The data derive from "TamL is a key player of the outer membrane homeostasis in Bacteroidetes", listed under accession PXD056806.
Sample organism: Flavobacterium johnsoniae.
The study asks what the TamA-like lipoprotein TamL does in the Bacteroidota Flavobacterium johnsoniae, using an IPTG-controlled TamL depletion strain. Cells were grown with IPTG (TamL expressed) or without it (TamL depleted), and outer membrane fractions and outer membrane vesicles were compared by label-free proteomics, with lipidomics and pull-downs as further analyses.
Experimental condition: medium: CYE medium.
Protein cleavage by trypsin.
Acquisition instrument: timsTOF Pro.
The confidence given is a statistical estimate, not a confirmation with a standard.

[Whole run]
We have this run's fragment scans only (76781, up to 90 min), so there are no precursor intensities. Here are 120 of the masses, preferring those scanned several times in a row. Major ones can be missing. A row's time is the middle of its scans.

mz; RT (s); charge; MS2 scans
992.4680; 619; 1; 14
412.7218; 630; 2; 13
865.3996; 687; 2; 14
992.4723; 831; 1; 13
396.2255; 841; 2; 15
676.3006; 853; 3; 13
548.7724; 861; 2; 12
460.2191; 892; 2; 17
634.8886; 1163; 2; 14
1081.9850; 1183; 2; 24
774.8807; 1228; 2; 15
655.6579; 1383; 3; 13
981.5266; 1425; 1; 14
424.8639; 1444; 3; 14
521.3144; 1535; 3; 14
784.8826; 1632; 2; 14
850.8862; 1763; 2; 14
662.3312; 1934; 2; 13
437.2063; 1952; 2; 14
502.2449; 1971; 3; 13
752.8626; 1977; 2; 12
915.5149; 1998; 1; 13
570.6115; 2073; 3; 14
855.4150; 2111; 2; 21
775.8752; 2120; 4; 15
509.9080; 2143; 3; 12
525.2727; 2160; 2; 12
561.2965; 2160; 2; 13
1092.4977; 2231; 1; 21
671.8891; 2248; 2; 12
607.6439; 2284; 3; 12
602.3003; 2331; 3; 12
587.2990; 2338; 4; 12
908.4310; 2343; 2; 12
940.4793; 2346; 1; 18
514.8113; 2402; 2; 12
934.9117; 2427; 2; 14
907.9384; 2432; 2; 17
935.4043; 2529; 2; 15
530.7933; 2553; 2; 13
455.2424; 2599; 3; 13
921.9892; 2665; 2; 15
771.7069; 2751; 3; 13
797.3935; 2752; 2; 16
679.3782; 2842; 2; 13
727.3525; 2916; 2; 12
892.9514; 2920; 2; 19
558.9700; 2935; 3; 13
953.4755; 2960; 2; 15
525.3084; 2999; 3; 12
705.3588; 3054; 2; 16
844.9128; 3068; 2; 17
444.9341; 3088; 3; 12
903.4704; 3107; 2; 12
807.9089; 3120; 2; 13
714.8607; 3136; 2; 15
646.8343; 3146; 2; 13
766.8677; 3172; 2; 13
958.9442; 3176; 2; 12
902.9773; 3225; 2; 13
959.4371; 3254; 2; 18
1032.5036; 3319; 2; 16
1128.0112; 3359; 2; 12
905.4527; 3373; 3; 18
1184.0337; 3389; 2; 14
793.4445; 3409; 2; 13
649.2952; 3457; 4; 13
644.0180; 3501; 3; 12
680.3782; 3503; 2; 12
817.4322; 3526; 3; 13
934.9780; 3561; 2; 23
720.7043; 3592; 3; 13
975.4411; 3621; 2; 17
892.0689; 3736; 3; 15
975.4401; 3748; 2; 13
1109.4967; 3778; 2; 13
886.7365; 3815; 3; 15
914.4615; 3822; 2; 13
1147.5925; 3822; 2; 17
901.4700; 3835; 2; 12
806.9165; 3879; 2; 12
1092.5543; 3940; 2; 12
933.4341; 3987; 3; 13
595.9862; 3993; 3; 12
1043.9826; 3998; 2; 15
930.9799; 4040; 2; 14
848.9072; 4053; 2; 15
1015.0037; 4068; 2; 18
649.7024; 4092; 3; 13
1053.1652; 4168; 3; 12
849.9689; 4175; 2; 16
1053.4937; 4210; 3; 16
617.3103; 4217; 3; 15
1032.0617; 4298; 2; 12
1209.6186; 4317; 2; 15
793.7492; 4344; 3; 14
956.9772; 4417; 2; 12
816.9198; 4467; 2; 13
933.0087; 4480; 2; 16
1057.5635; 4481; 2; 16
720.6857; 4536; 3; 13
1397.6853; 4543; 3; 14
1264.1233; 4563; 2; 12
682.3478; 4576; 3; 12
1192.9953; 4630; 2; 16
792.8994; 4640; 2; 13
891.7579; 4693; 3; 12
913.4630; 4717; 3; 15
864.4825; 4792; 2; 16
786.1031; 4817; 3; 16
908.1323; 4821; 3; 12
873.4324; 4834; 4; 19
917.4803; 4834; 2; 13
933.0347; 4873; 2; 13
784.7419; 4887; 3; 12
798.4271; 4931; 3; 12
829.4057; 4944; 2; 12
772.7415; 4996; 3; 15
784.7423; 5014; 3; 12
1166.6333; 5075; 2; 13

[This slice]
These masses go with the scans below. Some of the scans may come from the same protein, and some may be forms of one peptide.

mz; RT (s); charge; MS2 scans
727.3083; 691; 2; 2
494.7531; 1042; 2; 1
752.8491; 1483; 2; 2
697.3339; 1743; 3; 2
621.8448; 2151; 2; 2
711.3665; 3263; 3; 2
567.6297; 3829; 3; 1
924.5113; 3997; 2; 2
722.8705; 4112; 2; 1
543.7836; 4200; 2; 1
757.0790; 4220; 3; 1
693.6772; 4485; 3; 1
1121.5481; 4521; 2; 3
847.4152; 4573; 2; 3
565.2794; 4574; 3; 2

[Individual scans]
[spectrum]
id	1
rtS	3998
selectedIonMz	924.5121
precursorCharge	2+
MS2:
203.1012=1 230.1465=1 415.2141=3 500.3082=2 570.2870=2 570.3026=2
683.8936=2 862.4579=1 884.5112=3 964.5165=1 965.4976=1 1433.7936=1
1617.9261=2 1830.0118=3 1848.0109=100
Fragment matches: a2 203.1012, y2-H2O 230.1465, b4 415.2141, b13(2+) 683.8936, b8 884.5112, y9 964.5165, y13 1433.7936, y15 1617.9261, precursor 1848.0109
Likeliest peptide: TEIALKDLPQAVSYATK
Estimated probability: 0.90
Close rivals: none in contention
Source protein: TonB-dependent siderophore receptor (Fjoh_4039, A5FCM0)

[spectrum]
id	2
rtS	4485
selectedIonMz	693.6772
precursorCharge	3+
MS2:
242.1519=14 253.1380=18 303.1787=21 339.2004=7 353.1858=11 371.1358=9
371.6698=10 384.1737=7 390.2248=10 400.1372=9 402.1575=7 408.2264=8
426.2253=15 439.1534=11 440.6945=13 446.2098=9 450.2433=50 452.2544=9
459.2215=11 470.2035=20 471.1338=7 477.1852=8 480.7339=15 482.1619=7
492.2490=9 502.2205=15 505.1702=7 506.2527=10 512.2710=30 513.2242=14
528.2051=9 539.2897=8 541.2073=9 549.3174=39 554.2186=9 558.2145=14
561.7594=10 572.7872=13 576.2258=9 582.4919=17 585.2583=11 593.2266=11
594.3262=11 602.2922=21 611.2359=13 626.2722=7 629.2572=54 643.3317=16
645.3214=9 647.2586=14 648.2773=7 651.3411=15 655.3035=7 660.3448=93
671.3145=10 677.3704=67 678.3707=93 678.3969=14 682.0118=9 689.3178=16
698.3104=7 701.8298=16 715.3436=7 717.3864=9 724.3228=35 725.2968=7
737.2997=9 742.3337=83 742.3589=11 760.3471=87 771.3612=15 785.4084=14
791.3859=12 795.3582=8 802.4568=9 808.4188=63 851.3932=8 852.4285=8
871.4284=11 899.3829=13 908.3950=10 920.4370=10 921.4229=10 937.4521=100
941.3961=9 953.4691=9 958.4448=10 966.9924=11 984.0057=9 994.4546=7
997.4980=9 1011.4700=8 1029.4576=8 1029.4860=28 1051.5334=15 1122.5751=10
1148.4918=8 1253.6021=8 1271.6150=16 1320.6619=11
Fragment matches: y2 303.1787, b5 402.1575, y3 450.2433, internal-PTAIE 512.2710, b7-H2O 528.2051, y4 549.3174, b8-H2O 629.2572, b8 647.2586, y11-H2O(2+) 651.3411, y11(2+) 660.3448, y5 677.3704, b9-H2O 742.3337, b9 760.3471, y6-NH3 791.3859, y6 808.4188, y7-NH3 920.4370, y7 937.4521, b11 958.4448, b12-H2O 1011.4700, b12 1029.4860, b14-H2O 1253.6021, b14 1271.6150
Likeliest peptide: ASAGDGSTIPTAIEMQVFQR
Estimated probability: 0.99
Close rivals: none in contention
Source protein: TonB-dependent siderophore receptor (Fjoh_4039, A5FCM0)

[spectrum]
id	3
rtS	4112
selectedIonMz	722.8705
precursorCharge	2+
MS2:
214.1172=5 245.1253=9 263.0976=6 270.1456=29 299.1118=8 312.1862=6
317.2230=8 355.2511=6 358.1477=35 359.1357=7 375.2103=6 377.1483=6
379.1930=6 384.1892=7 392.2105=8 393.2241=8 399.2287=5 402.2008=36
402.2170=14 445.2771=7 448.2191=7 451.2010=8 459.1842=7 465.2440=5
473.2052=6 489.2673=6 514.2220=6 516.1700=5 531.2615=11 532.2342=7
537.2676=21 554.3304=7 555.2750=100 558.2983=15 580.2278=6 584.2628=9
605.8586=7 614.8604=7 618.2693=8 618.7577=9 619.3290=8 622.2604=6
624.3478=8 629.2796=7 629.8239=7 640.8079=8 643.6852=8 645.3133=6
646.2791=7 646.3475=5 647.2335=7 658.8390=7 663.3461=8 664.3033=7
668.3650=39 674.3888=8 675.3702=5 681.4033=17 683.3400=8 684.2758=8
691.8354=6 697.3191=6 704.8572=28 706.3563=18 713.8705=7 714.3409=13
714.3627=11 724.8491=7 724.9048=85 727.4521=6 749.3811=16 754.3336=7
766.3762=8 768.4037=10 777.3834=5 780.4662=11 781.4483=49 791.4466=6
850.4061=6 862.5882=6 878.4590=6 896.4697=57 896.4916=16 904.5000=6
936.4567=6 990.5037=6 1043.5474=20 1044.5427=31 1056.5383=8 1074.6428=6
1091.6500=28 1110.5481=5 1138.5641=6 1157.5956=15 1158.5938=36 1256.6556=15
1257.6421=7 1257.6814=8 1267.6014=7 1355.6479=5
Fragment matches: b3-H2O 270.1456, internal-NFD 377.1483, b4-H2O 384.1892, y4 392.2105, b4 402.2008, internal-SVNF 448.2191, b5-H2O 531.2615, b5-NH3 532.2342, y5-H2O 537.2676, y5 555.2750, b6-H2O 646.2791, y12-H2O(2+) 663.3461, b6 664.3033, y6 668.3650, precursor-H2O(2+) 713.8705, precursor-NH3(2+) 714.3627, b7 777.3834, y7 781.4483, y8-H2O 878.4590, y8 896.4697, y9 1043.5474, y10 1157.5956, y11 1256.6556
Likeliest peptide: TSVNFDLIYTGSK
Estimated probability: 0.99
Close rivals: none in contention
Source protein: TonB-dependent siderophore receptor (Fjoh_4039, A5FCM0)

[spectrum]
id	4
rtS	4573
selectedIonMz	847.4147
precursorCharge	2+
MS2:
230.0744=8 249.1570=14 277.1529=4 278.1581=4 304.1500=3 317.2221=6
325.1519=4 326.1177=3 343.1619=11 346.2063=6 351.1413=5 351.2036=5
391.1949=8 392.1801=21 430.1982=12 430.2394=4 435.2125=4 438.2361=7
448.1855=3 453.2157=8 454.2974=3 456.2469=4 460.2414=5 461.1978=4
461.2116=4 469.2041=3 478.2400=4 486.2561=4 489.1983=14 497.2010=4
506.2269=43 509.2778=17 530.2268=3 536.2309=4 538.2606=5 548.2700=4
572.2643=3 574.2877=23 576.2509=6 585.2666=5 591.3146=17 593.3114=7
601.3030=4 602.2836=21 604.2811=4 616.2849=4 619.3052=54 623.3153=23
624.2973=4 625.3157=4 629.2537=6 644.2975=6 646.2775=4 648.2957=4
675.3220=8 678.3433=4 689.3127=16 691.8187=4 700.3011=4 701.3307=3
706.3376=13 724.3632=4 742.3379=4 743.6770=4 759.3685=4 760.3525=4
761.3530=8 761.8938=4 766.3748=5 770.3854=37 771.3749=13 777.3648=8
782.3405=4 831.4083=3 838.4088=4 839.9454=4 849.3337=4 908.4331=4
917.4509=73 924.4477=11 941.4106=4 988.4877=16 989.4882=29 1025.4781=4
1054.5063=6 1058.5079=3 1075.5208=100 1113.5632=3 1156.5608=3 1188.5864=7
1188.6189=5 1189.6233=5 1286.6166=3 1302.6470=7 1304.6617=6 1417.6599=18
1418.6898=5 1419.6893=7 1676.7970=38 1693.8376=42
Fragment matches: a2 249.1570, b2 277.1529, internal-IDN 343.1619, y3 346.2063, b3 392.1801, internal-SAFF 453.2157, internal-IDNL 456.2469, b4-NH3 489.1983, b4 506.2269, y4 509.2778, y9(2+) 538.2606, a5 591.3146, b5-H2O 601.3030, b5-NH3 602.2836, b5 619.3052, y5 623.3153, a6 678.3433, b6-NH3 689.3127, b6 706.3376, b7-H2O 759.3685, b7-NH3 760.3525, y6 770.3854, b7 777.3648, precursor-H2O(2+) 838.4088, y7 917.4509, b8 924.4477, y8 988.4877, b9-NH3 1054.5063, y9-NH3 1058.5079, y9 1075.5208, y10 1188.6189, y10+i 1189.6233, y11 1302.6470, y12 1417.6599
Likeliest peptide: YIDNLSAFFNYQAK
Estimated probability: 0.99
Close rivals: none in contention
Source protein: TonB-dependent siderophore receptor (Fjoh_4039, A5FCM0)

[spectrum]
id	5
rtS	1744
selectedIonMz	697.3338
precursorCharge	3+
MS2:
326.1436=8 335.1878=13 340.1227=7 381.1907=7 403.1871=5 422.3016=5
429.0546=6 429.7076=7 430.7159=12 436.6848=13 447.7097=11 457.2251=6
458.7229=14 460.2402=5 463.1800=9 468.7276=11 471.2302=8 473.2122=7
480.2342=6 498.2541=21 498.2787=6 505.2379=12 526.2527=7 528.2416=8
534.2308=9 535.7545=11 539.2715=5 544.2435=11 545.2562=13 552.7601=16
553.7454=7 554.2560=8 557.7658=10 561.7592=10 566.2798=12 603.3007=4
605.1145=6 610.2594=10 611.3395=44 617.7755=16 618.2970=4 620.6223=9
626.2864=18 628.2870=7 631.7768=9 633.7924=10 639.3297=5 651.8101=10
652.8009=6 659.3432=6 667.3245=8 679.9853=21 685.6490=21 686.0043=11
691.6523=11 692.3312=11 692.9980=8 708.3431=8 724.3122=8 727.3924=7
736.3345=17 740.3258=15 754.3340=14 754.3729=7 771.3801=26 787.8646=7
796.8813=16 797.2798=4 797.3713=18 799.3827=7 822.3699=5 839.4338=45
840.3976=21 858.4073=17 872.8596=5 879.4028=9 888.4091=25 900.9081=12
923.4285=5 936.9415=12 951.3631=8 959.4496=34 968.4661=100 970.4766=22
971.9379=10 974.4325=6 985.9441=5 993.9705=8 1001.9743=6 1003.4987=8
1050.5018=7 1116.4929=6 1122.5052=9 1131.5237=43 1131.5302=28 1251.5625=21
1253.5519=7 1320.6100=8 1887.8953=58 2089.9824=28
Fragment matches: y3 335.1878, b8(2+) 429.7076, b9-H2O(2+) 471.2302, b9(2+) 480.2342, y4 498.2541, internal-NNLY 505.2379, b10-H2O(2+) 552.7601, y9-NH3(2+) 557.7658, b10(2+) 561.7592, y9(2+) 566.2798, y5 611.3395, b11-NH3(2+) 617.7755, b11(2+) 626.2864, precursor-NH3(3+) 691.6523, y6-NH3 708.3431, b13(2+) 740.3258, b7-NH3 754.3340, b7 771.3801, b14-H2O(2+) 787.8646, b14(2+) 796.8813, y7 839.4338, b8-H2O 840.3976, b8 858.4073, y15-H2O(2+) 879.4028, y15(2+) 888.4091, b9 959.4496, y8 968.4661, y17(2+) 1001.9743, b10 1122.5052, y9 1131.5302, b11 1251.5625, precursor 2089.9824
Likeliest peptide: SNLDRGQSTYENNLYSTK
Estimated probability: 0.99
Close rivals: none in contention
Source protein: TonB-dependent siderophore receptor (Fjoh_4039, A5FCM0)

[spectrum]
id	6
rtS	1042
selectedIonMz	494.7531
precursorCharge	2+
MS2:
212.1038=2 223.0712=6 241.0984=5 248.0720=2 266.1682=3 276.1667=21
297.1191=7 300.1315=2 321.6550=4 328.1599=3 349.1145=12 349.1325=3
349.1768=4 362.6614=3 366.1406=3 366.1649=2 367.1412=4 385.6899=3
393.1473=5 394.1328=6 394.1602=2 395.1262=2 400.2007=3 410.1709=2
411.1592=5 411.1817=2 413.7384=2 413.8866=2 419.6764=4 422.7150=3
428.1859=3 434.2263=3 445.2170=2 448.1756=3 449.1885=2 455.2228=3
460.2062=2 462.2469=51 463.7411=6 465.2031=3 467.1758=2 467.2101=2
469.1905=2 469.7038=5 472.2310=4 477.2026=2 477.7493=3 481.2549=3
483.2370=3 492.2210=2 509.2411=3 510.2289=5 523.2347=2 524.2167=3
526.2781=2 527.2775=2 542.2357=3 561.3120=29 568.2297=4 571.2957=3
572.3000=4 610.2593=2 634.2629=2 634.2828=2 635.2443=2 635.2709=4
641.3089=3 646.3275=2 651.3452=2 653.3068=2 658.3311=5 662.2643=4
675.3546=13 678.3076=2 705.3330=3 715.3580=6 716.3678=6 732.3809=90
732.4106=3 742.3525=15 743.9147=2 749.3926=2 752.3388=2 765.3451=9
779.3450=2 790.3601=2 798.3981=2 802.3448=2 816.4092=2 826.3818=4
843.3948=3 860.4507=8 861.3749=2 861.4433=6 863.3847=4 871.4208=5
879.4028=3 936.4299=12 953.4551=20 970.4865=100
Fragment matches: y2 276.1667, b3-NH3 297.1191, internal-QGN 300.1315, internal-NVW 400.2007, b4-H2O 410.1709, b4-NH3 411.1592, b4 428.1859, y3-NH3 445.2170, y3 462.2469, b5-H2O 509.2411, b5-NH3 510.2289, y4 561.3120, y5-NH3 658.3311, y5 675.3546, y6-NH3 715.3580, y6 732.3809, y7-NH3 843.3948, y7 860.4507
Likeliest peptide: QQGNVWTR
Estimated probability: 0.99
Close rivals: none in contention
Source protein: TonB-dependent siderophore receptor (Fjoh_4039, A5FCM0)

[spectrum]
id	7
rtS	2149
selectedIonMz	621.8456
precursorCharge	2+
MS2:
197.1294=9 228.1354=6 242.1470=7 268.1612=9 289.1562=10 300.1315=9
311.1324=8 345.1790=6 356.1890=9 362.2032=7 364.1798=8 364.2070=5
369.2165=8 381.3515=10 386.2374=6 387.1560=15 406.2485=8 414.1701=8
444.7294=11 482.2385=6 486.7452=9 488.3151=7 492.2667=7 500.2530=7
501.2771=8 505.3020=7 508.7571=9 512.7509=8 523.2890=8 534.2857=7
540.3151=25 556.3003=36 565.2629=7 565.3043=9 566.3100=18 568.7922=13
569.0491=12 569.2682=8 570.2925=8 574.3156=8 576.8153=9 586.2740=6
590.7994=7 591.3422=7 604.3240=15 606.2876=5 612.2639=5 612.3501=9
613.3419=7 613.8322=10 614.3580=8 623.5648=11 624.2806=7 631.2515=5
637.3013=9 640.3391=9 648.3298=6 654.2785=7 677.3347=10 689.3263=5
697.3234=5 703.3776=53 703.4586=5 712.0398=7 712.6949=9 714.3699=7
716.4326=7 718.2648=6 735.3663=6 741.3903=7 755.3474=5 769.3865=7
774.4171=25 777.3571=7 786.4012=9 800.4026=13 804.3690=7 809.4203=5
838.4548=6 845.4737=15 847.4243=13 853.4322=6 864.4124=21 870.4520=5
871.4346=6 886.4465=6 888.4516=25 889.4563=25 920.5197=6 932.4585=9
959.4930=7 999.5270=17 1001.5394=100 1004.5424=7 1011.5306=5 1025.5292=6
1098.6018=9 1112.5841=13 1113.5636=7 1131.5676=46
Fragment matches: b2 242.1470, internal-NAN 300.1315, y3-NH3 345.1790, y3 362.2032, y8(2+) 444.7294, y9-H2O(2+) 492.2667, y9(2+) 501.2771, b5-NH3 523.2890, b5 540.3151, y10-H2O(2+) 556.3003, y10(2+) 565.3043, precursor-NH3(2+) 613.3419, y6 703.3776, y7 774.4171, y8-H2O 870.4520, y8-NH3 871.4346, y8 888.4516, y8+i 889.4563, y9 1001.5394, y10-NH3 1112.5841
Likeliest peptide: IQLNANNITNK
Estimated probability: 0.99
Close rivals: none in contention
Source protein: TonB-dependent siderophore receptor (Fjoh_4039, A5FCM0)

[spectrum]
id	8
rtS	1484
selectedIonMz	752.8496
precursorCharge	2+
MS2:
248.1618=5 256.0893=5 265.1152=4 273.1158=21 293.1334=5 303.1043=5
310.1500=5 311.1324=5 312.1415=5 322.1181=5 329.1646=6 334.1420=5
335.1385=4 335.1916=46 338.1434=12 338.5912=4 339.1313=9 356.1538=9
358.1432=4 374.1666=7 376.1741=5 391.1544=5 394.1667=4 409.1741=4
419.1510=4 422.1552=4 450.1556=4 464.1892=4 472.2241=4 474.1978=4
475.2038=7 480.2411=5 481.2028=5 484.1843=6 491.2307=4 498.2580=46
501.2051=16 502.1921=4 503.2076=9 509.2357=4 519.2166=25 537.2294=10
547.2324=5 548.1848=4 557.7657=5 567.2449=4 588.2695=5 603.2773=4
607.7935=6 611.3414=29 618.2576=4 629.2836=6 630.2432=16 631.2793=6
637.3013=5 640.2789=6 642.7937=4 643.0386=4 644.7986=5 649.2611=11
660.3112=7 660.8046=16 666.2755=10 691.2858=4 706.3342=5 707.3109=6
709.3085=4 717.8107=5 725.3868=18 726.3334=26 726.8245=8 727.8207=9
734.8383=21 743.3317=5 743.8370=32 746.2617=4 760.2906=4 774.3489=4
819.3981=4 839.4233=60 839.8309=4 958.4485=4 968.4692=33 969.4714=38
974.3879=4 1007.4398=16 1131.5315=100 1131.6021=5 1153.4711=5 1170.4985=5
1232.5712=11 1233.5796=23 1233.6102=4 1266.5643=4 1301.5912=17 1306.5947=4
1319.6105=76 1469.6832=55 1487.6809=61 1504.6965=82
Compared with scan 5, this peptide measures about 585.29 Da lighter. The peaks in common include scan 5's y3, y4, y5, y7, y8 and y9. Shifted by that mass: scan 5's b8 to 273.1158 (b3 here), b11 to 666.2755 (b6 here).
Fragment matches: y2 248.1618, b3-NH3 256.0893, b3 273.1158, y3 335.1916, b4-H2O 356.1538, b4 374.1666, y4-H2O 480.2411, y4 498.2580, a5 509.2357, b5-H2O 519.2166, b5 537.2294, y9-NH3(2+) 557.7657, y10-H2O(2+) 607.7935, y5 611.3414, y11(2+) 660.3112, b6 666.2755, y6 725.3868, precursor-H2O(2+) 743.8370, y7 839.4233, y8 968.4692, y8+i 969.4714, b9 1007.4398, y9 1131.5315, b10-NH3 1153.4711, b10 1170.4985, y10 1232.5712, y11-H2O 1301.5912, y11 1319.6105, precursor 1504.6965
Likeliest peptide: GQSTYENNLYSTK
Estimated probability: 0.99
Close rivals: none in contention
Source protein: TonB-dependent siderophore receptor (Fjoh_4039, A5FCM0)

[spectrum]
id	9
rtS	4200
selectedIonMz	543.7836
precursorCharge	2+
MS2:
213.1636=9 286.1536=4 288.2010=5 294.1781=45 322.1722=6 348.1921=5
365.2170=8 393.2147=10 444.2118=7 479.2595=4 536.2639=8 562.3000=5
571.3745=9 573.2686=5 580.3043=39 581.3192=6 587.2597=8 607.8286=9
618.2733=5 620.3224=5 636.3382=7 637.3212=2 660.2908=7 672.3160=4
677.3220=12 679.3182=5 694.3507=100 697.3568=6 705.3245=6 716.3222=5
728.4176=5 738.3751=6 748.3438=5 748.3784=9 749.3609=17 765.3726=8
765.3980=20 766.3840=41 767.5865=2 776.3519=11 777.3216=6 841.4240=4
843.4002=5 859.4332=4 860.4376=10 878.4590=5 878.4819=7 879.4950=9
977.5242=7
Fragment matches: y2-H2O 286.1536, a3 294.1781, b3 322.1722, a4 365.2170, b4 393.2147, y8-H2O(2+) 479.2595, y4-H2O 562.3000, y4 580.3043, y5-NH3 677.3220, y5 694.3507, y6 765.3980, b7-NH3 766.3840, y7 878.4819
Likeliest peptide: (pyro)-QPLANYLER
Estimated probability: 0.99
Close rivals: none in contention
Source protein: TonB-dependent siderophore receptor (Fjoh_4039, A5FCM0)

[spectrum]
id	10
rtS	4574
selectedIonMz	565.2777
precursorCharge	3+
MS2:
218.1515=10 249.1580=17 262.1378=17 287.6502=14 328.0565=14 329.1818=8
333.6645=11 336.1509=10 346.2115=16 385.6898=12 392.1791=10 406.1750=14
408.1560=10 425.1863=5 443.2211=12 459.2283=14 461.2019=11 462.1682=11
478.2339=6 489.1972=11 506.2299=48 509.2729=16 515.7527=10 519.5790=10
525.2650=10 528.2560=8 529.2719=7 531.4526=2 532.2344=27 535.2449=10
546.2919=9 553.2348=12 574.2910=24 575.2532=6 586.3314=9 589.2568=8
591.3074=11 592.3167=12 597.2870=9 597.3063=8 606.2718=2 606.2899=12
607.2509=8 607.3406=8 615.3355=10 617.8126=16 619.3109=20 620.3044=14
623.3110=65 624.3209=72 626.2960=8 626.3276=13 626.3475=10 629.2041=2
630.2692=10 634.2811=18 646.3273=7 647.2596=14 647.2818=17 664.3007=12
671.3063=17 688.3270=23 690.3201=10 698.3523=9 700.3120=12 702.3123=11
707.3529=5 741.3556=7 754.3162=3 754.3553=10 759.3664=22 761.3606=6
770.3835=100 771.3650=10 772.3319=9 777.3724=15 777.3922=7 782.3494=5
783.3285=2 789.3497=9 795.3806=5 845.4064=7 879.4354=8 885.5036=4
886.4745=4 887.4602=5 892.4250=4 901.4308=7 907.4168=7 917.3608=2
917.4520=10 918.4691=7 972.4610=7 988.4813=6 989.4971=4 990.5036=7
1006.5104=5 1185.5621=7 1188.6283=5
Same neutral mass as scan 4, in a different charge state and at about the same time. Shared peaks include that scan's b7, y3, y4, y5, y6, y7, y8 and y10.
Fragment matches: y2 218.1515, a2 249.1580, y3-NH3 329.1818, y3 346.2115, y6(2+) 385.6898, b3 392.1791, internal-NYQ 406.1750, y7(2+) 459.2283, b4-NH3 489.1972, b4 506.2299, y4 509.2729, y5-NH3 606.2899, b5 619.3109, y5 623.3110, b6-H2O 688.3270, b7-H2O 759.3664, y6 770.3835, b7 777.3724, b8-NH3 907.4168, y7 917.4520, y8 988.4813, b10 1185.5621, y10 1188.6283
Likeliest peptide: YIDNLSAFFNYQAK
Estimated probability: 0.99
Close rivals: none in contention
Source protein: TonB-dependent siderophore receptor (Fjoh_4039, A5FCM0)

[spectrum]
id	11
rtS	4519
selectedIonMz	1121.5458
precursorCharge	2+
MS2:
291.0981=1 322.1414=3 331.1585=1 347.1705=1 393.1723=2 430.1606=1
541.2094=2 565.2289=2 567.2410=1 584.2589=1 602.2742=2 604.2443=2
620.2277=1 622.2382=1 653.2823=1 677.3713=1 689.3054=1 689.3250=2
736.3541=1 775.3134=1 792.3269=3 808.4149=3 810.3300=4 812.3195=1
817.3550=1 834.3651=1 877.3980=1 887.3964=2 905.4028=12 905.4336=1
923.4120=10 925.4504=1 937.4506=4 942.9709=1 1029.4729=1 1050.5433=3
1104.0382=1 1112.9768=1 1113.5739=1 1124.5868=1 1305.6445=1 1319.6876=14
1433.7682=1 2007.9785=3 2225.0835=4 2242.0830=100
Relative to scan 2, this peptide measures about 163.07 Da heavier. Recurring here: scan 2's y5, y6 and y7. Moved by the same mass: scan 2's b5 to 565.2289 (b6 here), b8 to 810.3300 (b9 here), b9 to 923.4120 (b10 here).
Fragment matches: b3 322.1414, b4 393.1723, b6 565.2289, b7-H2O 604.2443, b7 622.2382, y5 677.3713, b9-H2O 792.3269, y6 808.4149, b9 810.3300, b10-H2O 905.4028, b10 923.4120, y17(2+) 925.4504, y7 937.4506, y8 1050.5433, b14 1305.6445, y11 1319.6876, y19 2007.9785, precursor 2242.0830
Likeliest peptide: YASAGDGSTIPTAIEMQVFQR
Estimated probability: 0.99
Close rivals: none in contention
Source protein: TonB-dependent siderophore receptor (Fjoh_4039, A5FCM0)

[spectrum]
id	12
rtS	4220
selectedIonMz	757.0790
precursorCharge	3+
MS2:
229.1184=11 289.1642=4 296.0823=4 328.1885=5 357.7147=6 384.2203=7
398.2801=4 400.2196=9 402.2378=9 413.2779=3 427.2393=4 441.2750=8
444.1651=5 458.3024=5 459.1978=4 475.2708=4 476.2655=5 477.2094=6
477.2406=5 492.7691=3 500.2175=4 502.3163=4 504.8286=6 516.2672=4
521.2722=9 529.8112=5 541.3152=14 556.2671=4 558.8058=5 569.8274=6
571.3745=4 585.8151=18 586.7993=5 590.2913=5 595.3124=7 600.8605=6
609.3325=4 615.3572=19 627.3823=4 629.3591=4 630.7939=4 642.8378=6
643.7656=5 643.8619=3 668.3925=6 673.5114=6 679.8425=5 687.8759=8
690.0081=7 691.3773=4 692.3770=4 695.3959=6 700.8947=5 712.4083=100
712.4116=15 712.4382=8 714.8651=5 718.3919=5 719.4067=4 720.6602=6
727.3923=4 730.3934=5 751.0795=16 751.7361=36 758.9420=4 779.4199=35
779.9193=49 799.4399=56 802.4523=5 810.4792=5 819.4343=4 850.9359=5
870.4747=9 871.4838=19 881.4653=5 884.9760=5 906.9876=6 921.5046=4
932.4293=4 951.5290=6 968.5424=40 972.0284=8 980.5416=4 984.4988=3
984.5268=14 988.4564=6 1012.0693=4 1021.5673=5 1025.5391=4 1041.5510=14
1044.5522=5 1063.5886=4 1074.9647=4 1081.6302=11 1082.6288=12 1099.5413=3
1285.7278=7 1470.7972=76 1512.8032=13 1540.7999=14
Fragment matches: b2 229.1184, y2 289.1642, b3 328.1885, internal-VLKG 398.2801, y8(2+) 400.2196, a4 413.2779, b4 441.2750, b10-NH3(2+) 476.2655, y10(2+) 492.7691, y11(2+) 521.2722, b11(2+) 541.3152, y12-H2O(2+) 585.8151, y6 615.3572, y13-NH3(2+) 642.8378, b14-H2O(2+) 691.3773, y7-NH3 695.3959, y7 712.4116, b15-NH3(2+) 727.3923, y15(2+) 730.3934, precursor-H2O(3+) 751.0795, b16(2+) 779.4199, b16(2+)+i 779.9193, y8 799.4399, b8 810.4792, b17-NH3(2+) 819.4343, y18(2+) 850.9359, y9 870.4747, b19(2+) 884.9760, b10-NH3 951.5290, b10 968.5424, y10 984.5268, y21-H2O(2+) 1012.0693, y11 1041.5510, b11 1081.6302, b11+i 1082.6288, b13 1285.7278, b15 1470.7972, b16-NH3 1540.7999
Likeliest peptide: VEVLKGPSSALFGNASPGGVLNR
Estimated probability: 0.99
Close rivals: none in contention
Source protein: TonB-dependent siderophore receptor (Fjoh_4039, A5FCM0)

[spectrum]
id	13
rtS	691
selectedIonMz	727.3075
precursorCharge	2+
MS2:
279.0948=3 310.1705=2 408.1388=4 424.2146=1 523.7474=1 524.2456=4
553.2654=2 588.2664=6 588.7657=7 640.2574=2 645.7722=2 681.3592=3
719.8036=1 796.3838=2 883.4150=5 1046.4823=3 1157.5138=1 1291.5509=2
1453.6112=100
Fragment matches: b2 279.0948, y2 310.1705, b3 408.1388, y3 424.2146, y8(2+) 523.7474, y4 553.2654, y9(2+) 588.2664, y9(2+)+i 588.7657, y10(2+) 645.7722, y5 681.3592, y6 796.3838, y7 883.4150, y8 1046.4823, y9-H2O 1157.5138, precursor 1453.6112
Likeliest peptide: YDEYSDKENYK
Estimated probability: 0.99
Close rivals: none in contention
Source protein: TonB-dependent siderophore receptor (Fjoh_4039, A5FCM0)

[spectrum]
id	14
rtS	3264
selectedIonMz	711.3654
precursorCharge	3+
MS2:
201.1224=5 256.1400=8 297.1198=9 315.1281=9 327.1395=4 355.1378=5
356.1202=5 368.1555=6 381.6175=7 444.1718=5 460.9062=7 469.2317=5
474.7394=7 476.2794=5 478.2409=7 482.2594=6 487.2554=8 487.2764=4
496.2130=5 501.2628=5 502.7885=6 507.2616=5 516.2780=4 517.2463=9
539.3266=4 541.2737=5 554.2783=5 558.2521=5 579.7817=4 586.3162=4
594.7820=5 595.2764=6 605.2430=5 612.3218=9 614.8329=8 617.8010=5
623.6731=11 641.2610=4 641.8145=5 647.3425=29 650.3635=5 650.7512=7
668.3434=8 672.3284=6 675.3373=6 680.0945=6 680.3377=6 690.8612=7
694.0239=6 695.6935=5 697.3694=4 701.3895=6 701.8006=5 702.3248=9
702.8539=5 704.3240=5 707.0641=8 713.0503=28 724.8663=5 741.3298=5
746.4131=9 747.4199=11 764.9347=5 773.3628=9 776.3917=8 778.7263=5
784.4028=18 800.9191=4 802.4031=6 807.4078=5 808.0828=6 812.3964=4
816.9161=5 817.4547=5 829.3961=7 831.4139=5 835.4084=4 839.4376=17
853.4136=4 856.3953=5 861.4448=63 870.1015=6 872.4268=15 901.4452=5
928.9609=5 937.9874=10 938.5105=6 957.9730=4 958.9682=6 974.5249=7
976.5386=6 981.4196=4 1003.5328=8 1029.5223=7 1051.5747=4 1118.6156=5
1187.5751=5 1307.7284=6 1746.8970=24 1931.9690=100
Fragment matches: b2 201.1224, internal-GQE-H2O 297.1198, internal-GQE 315.1281, internal-GQEE 444.1718, y4 476.2794, y5-NH3 516.2780, b11(2+) 579.7817, y6 647.3425, y13(2+) 701.3895, y7 746.4131, y15-NH3(2+) 800.9191, y8 861.4448, b17(2+) 872.4268, b18(2+) 928.9609, y17(2+) 937.9874, y18-NH3(2+) 957.9730, y9 974.5249, b10 1029.5223, y16 1746.8970, y18 1931.9690
Likeliest peptide: SIGQEESKGIEIDVNGSITR
Estimated probability: 0.99
Close rivals: none in contention
Source protein: TonB-dependent siderophore receptor (Fjoh_4039, A5FCM0)

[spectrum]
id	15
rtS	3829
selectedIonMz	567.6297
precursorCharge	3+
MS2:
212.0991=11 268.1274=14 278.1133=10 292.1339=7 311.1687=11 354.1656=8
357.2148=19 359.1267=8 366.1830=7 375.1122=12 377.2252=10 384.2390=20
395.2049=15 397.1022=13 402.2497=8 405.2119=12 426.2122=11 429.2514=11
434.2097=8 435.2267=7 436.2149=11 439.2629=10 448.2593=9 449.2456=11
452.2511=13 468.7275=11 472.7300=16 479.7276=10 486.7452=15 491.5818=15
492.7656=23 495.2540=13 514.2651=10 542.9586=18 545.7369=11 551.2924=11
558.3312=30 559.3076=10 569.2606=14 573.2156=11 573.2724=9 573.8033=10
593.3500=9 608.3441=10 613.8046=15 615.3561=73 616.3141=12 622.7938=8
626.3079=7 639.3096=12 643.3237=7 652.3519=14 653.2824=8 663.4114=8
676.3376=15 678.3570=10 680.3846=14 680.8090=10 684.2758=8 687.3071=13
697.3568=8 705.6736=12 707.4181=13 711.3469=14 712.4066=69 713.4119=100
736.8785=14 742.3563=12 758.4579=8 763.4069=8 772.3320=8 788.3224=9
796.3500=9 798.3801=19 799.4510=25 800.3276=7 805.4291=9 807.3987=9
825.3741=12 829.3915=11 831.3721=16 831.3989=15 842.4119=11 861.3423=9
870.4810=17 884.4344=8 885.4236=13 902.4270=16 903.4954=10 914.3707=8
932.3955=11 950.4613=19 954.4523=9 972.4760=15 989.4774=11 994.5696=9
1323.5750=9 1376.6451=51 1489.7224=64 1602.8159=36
Relative to scan 12, the neutral mass is about 568.35 Da lighter. Recurring here: that scan's y6, y7, y8, y9 and y10(2+).
Fragment matches: internal-PGGV 311.1687, y3 402.2497, y10(2+) 492.7656, b6-H2O 495.2540, y5 558.3312, y6 615.3561, y14-NH3(2+) 678.3570, y7 712.4066, y8 799.4510, b9 831.3989, y9 870.4810, b10-H2O 884.4344, b10-NH3 885.4236, b10 902.4270, b11 989.4774
Likeliest peptide: GPSSALFGNASPGGVLNR
Estimated probability: 0.90
Close rivals: none in contention
Source protein: TonB-dependent siderophore receptor (Fjoh_4039, A5FCM0)

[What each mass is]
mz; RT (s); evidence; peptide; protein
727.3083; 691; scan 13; YDEYSDKENYK; TonB-dependent siderophore receptor (A5FCM0)
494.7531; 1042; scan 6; QQGNVWTR; TonB-dependent siderophore receptor (A5FCM0)
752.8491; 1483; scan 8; GQSTYENNLYSTK; TonB-dependent siderophore receptor (A5FCM0)
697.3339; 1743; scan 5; SNLDRGQSTYENNLYSTK; TonB-dependent siderophore receptor (A5FCM0)
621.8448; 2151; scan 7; IQLNANNITNK; TonB-dependent siderophore receptor (A5FCM0)
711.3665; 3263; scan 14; SIGQEESKGIEIDVNGSITR; TonB-dependent siderophore receptor (A5FCM0)
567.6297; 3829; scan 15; GPSSALFGNASPGGVLNR; TonB-dependent siderophore receptor (A5FCM0)
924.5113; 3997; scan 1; TEIALKDLPQAVSYATK; TonB-dependent siderophore receptor (A5FCM0)
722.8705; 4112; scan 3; TSVNFDLIYTGSK; TonB-dependent siderophore receptor (A5FCM0)
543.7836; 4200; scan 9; (pyro)-QPLANYLER; TonB-dependent siderophore receptor (A5FCM0)
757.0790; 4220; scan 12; VEVLKGPSSALFGNASPGGVLNR; TonB-dependent siderophore receptor (A5FCM0)
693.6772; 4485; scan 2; ASAGDGSTIPTAIEMQVFQR; TonB-dependent siderophore receptor (A5FCM0)
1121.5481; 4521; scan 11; YASAGDGSTIPTAIEMQVFQR; TonB-dependent siderophore receptor (A5FCM0)
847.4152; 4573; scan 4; YIDNLSAFFNYQAK; TonB-dependent siderophore receptor (A5FCM0)
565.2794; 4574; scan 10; YIDNLSAFFNYQAK; TonB-dependent siderophore receptor (A5FCM0)

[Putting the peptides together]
- Scans 1, 2, 3, 4, 5, 6, 7, 8, 9, 10, 11, 12, 13, 14 and 15: 14 peptides of TonB-dependent siderophore receptor (Fjoh_4039, A5FCM0). These scans cover residues 128-144, 202-233, 309-339, 394-414, 419-432, 551-561, 664-683, 717-724 and 776-786 of its 814 residues.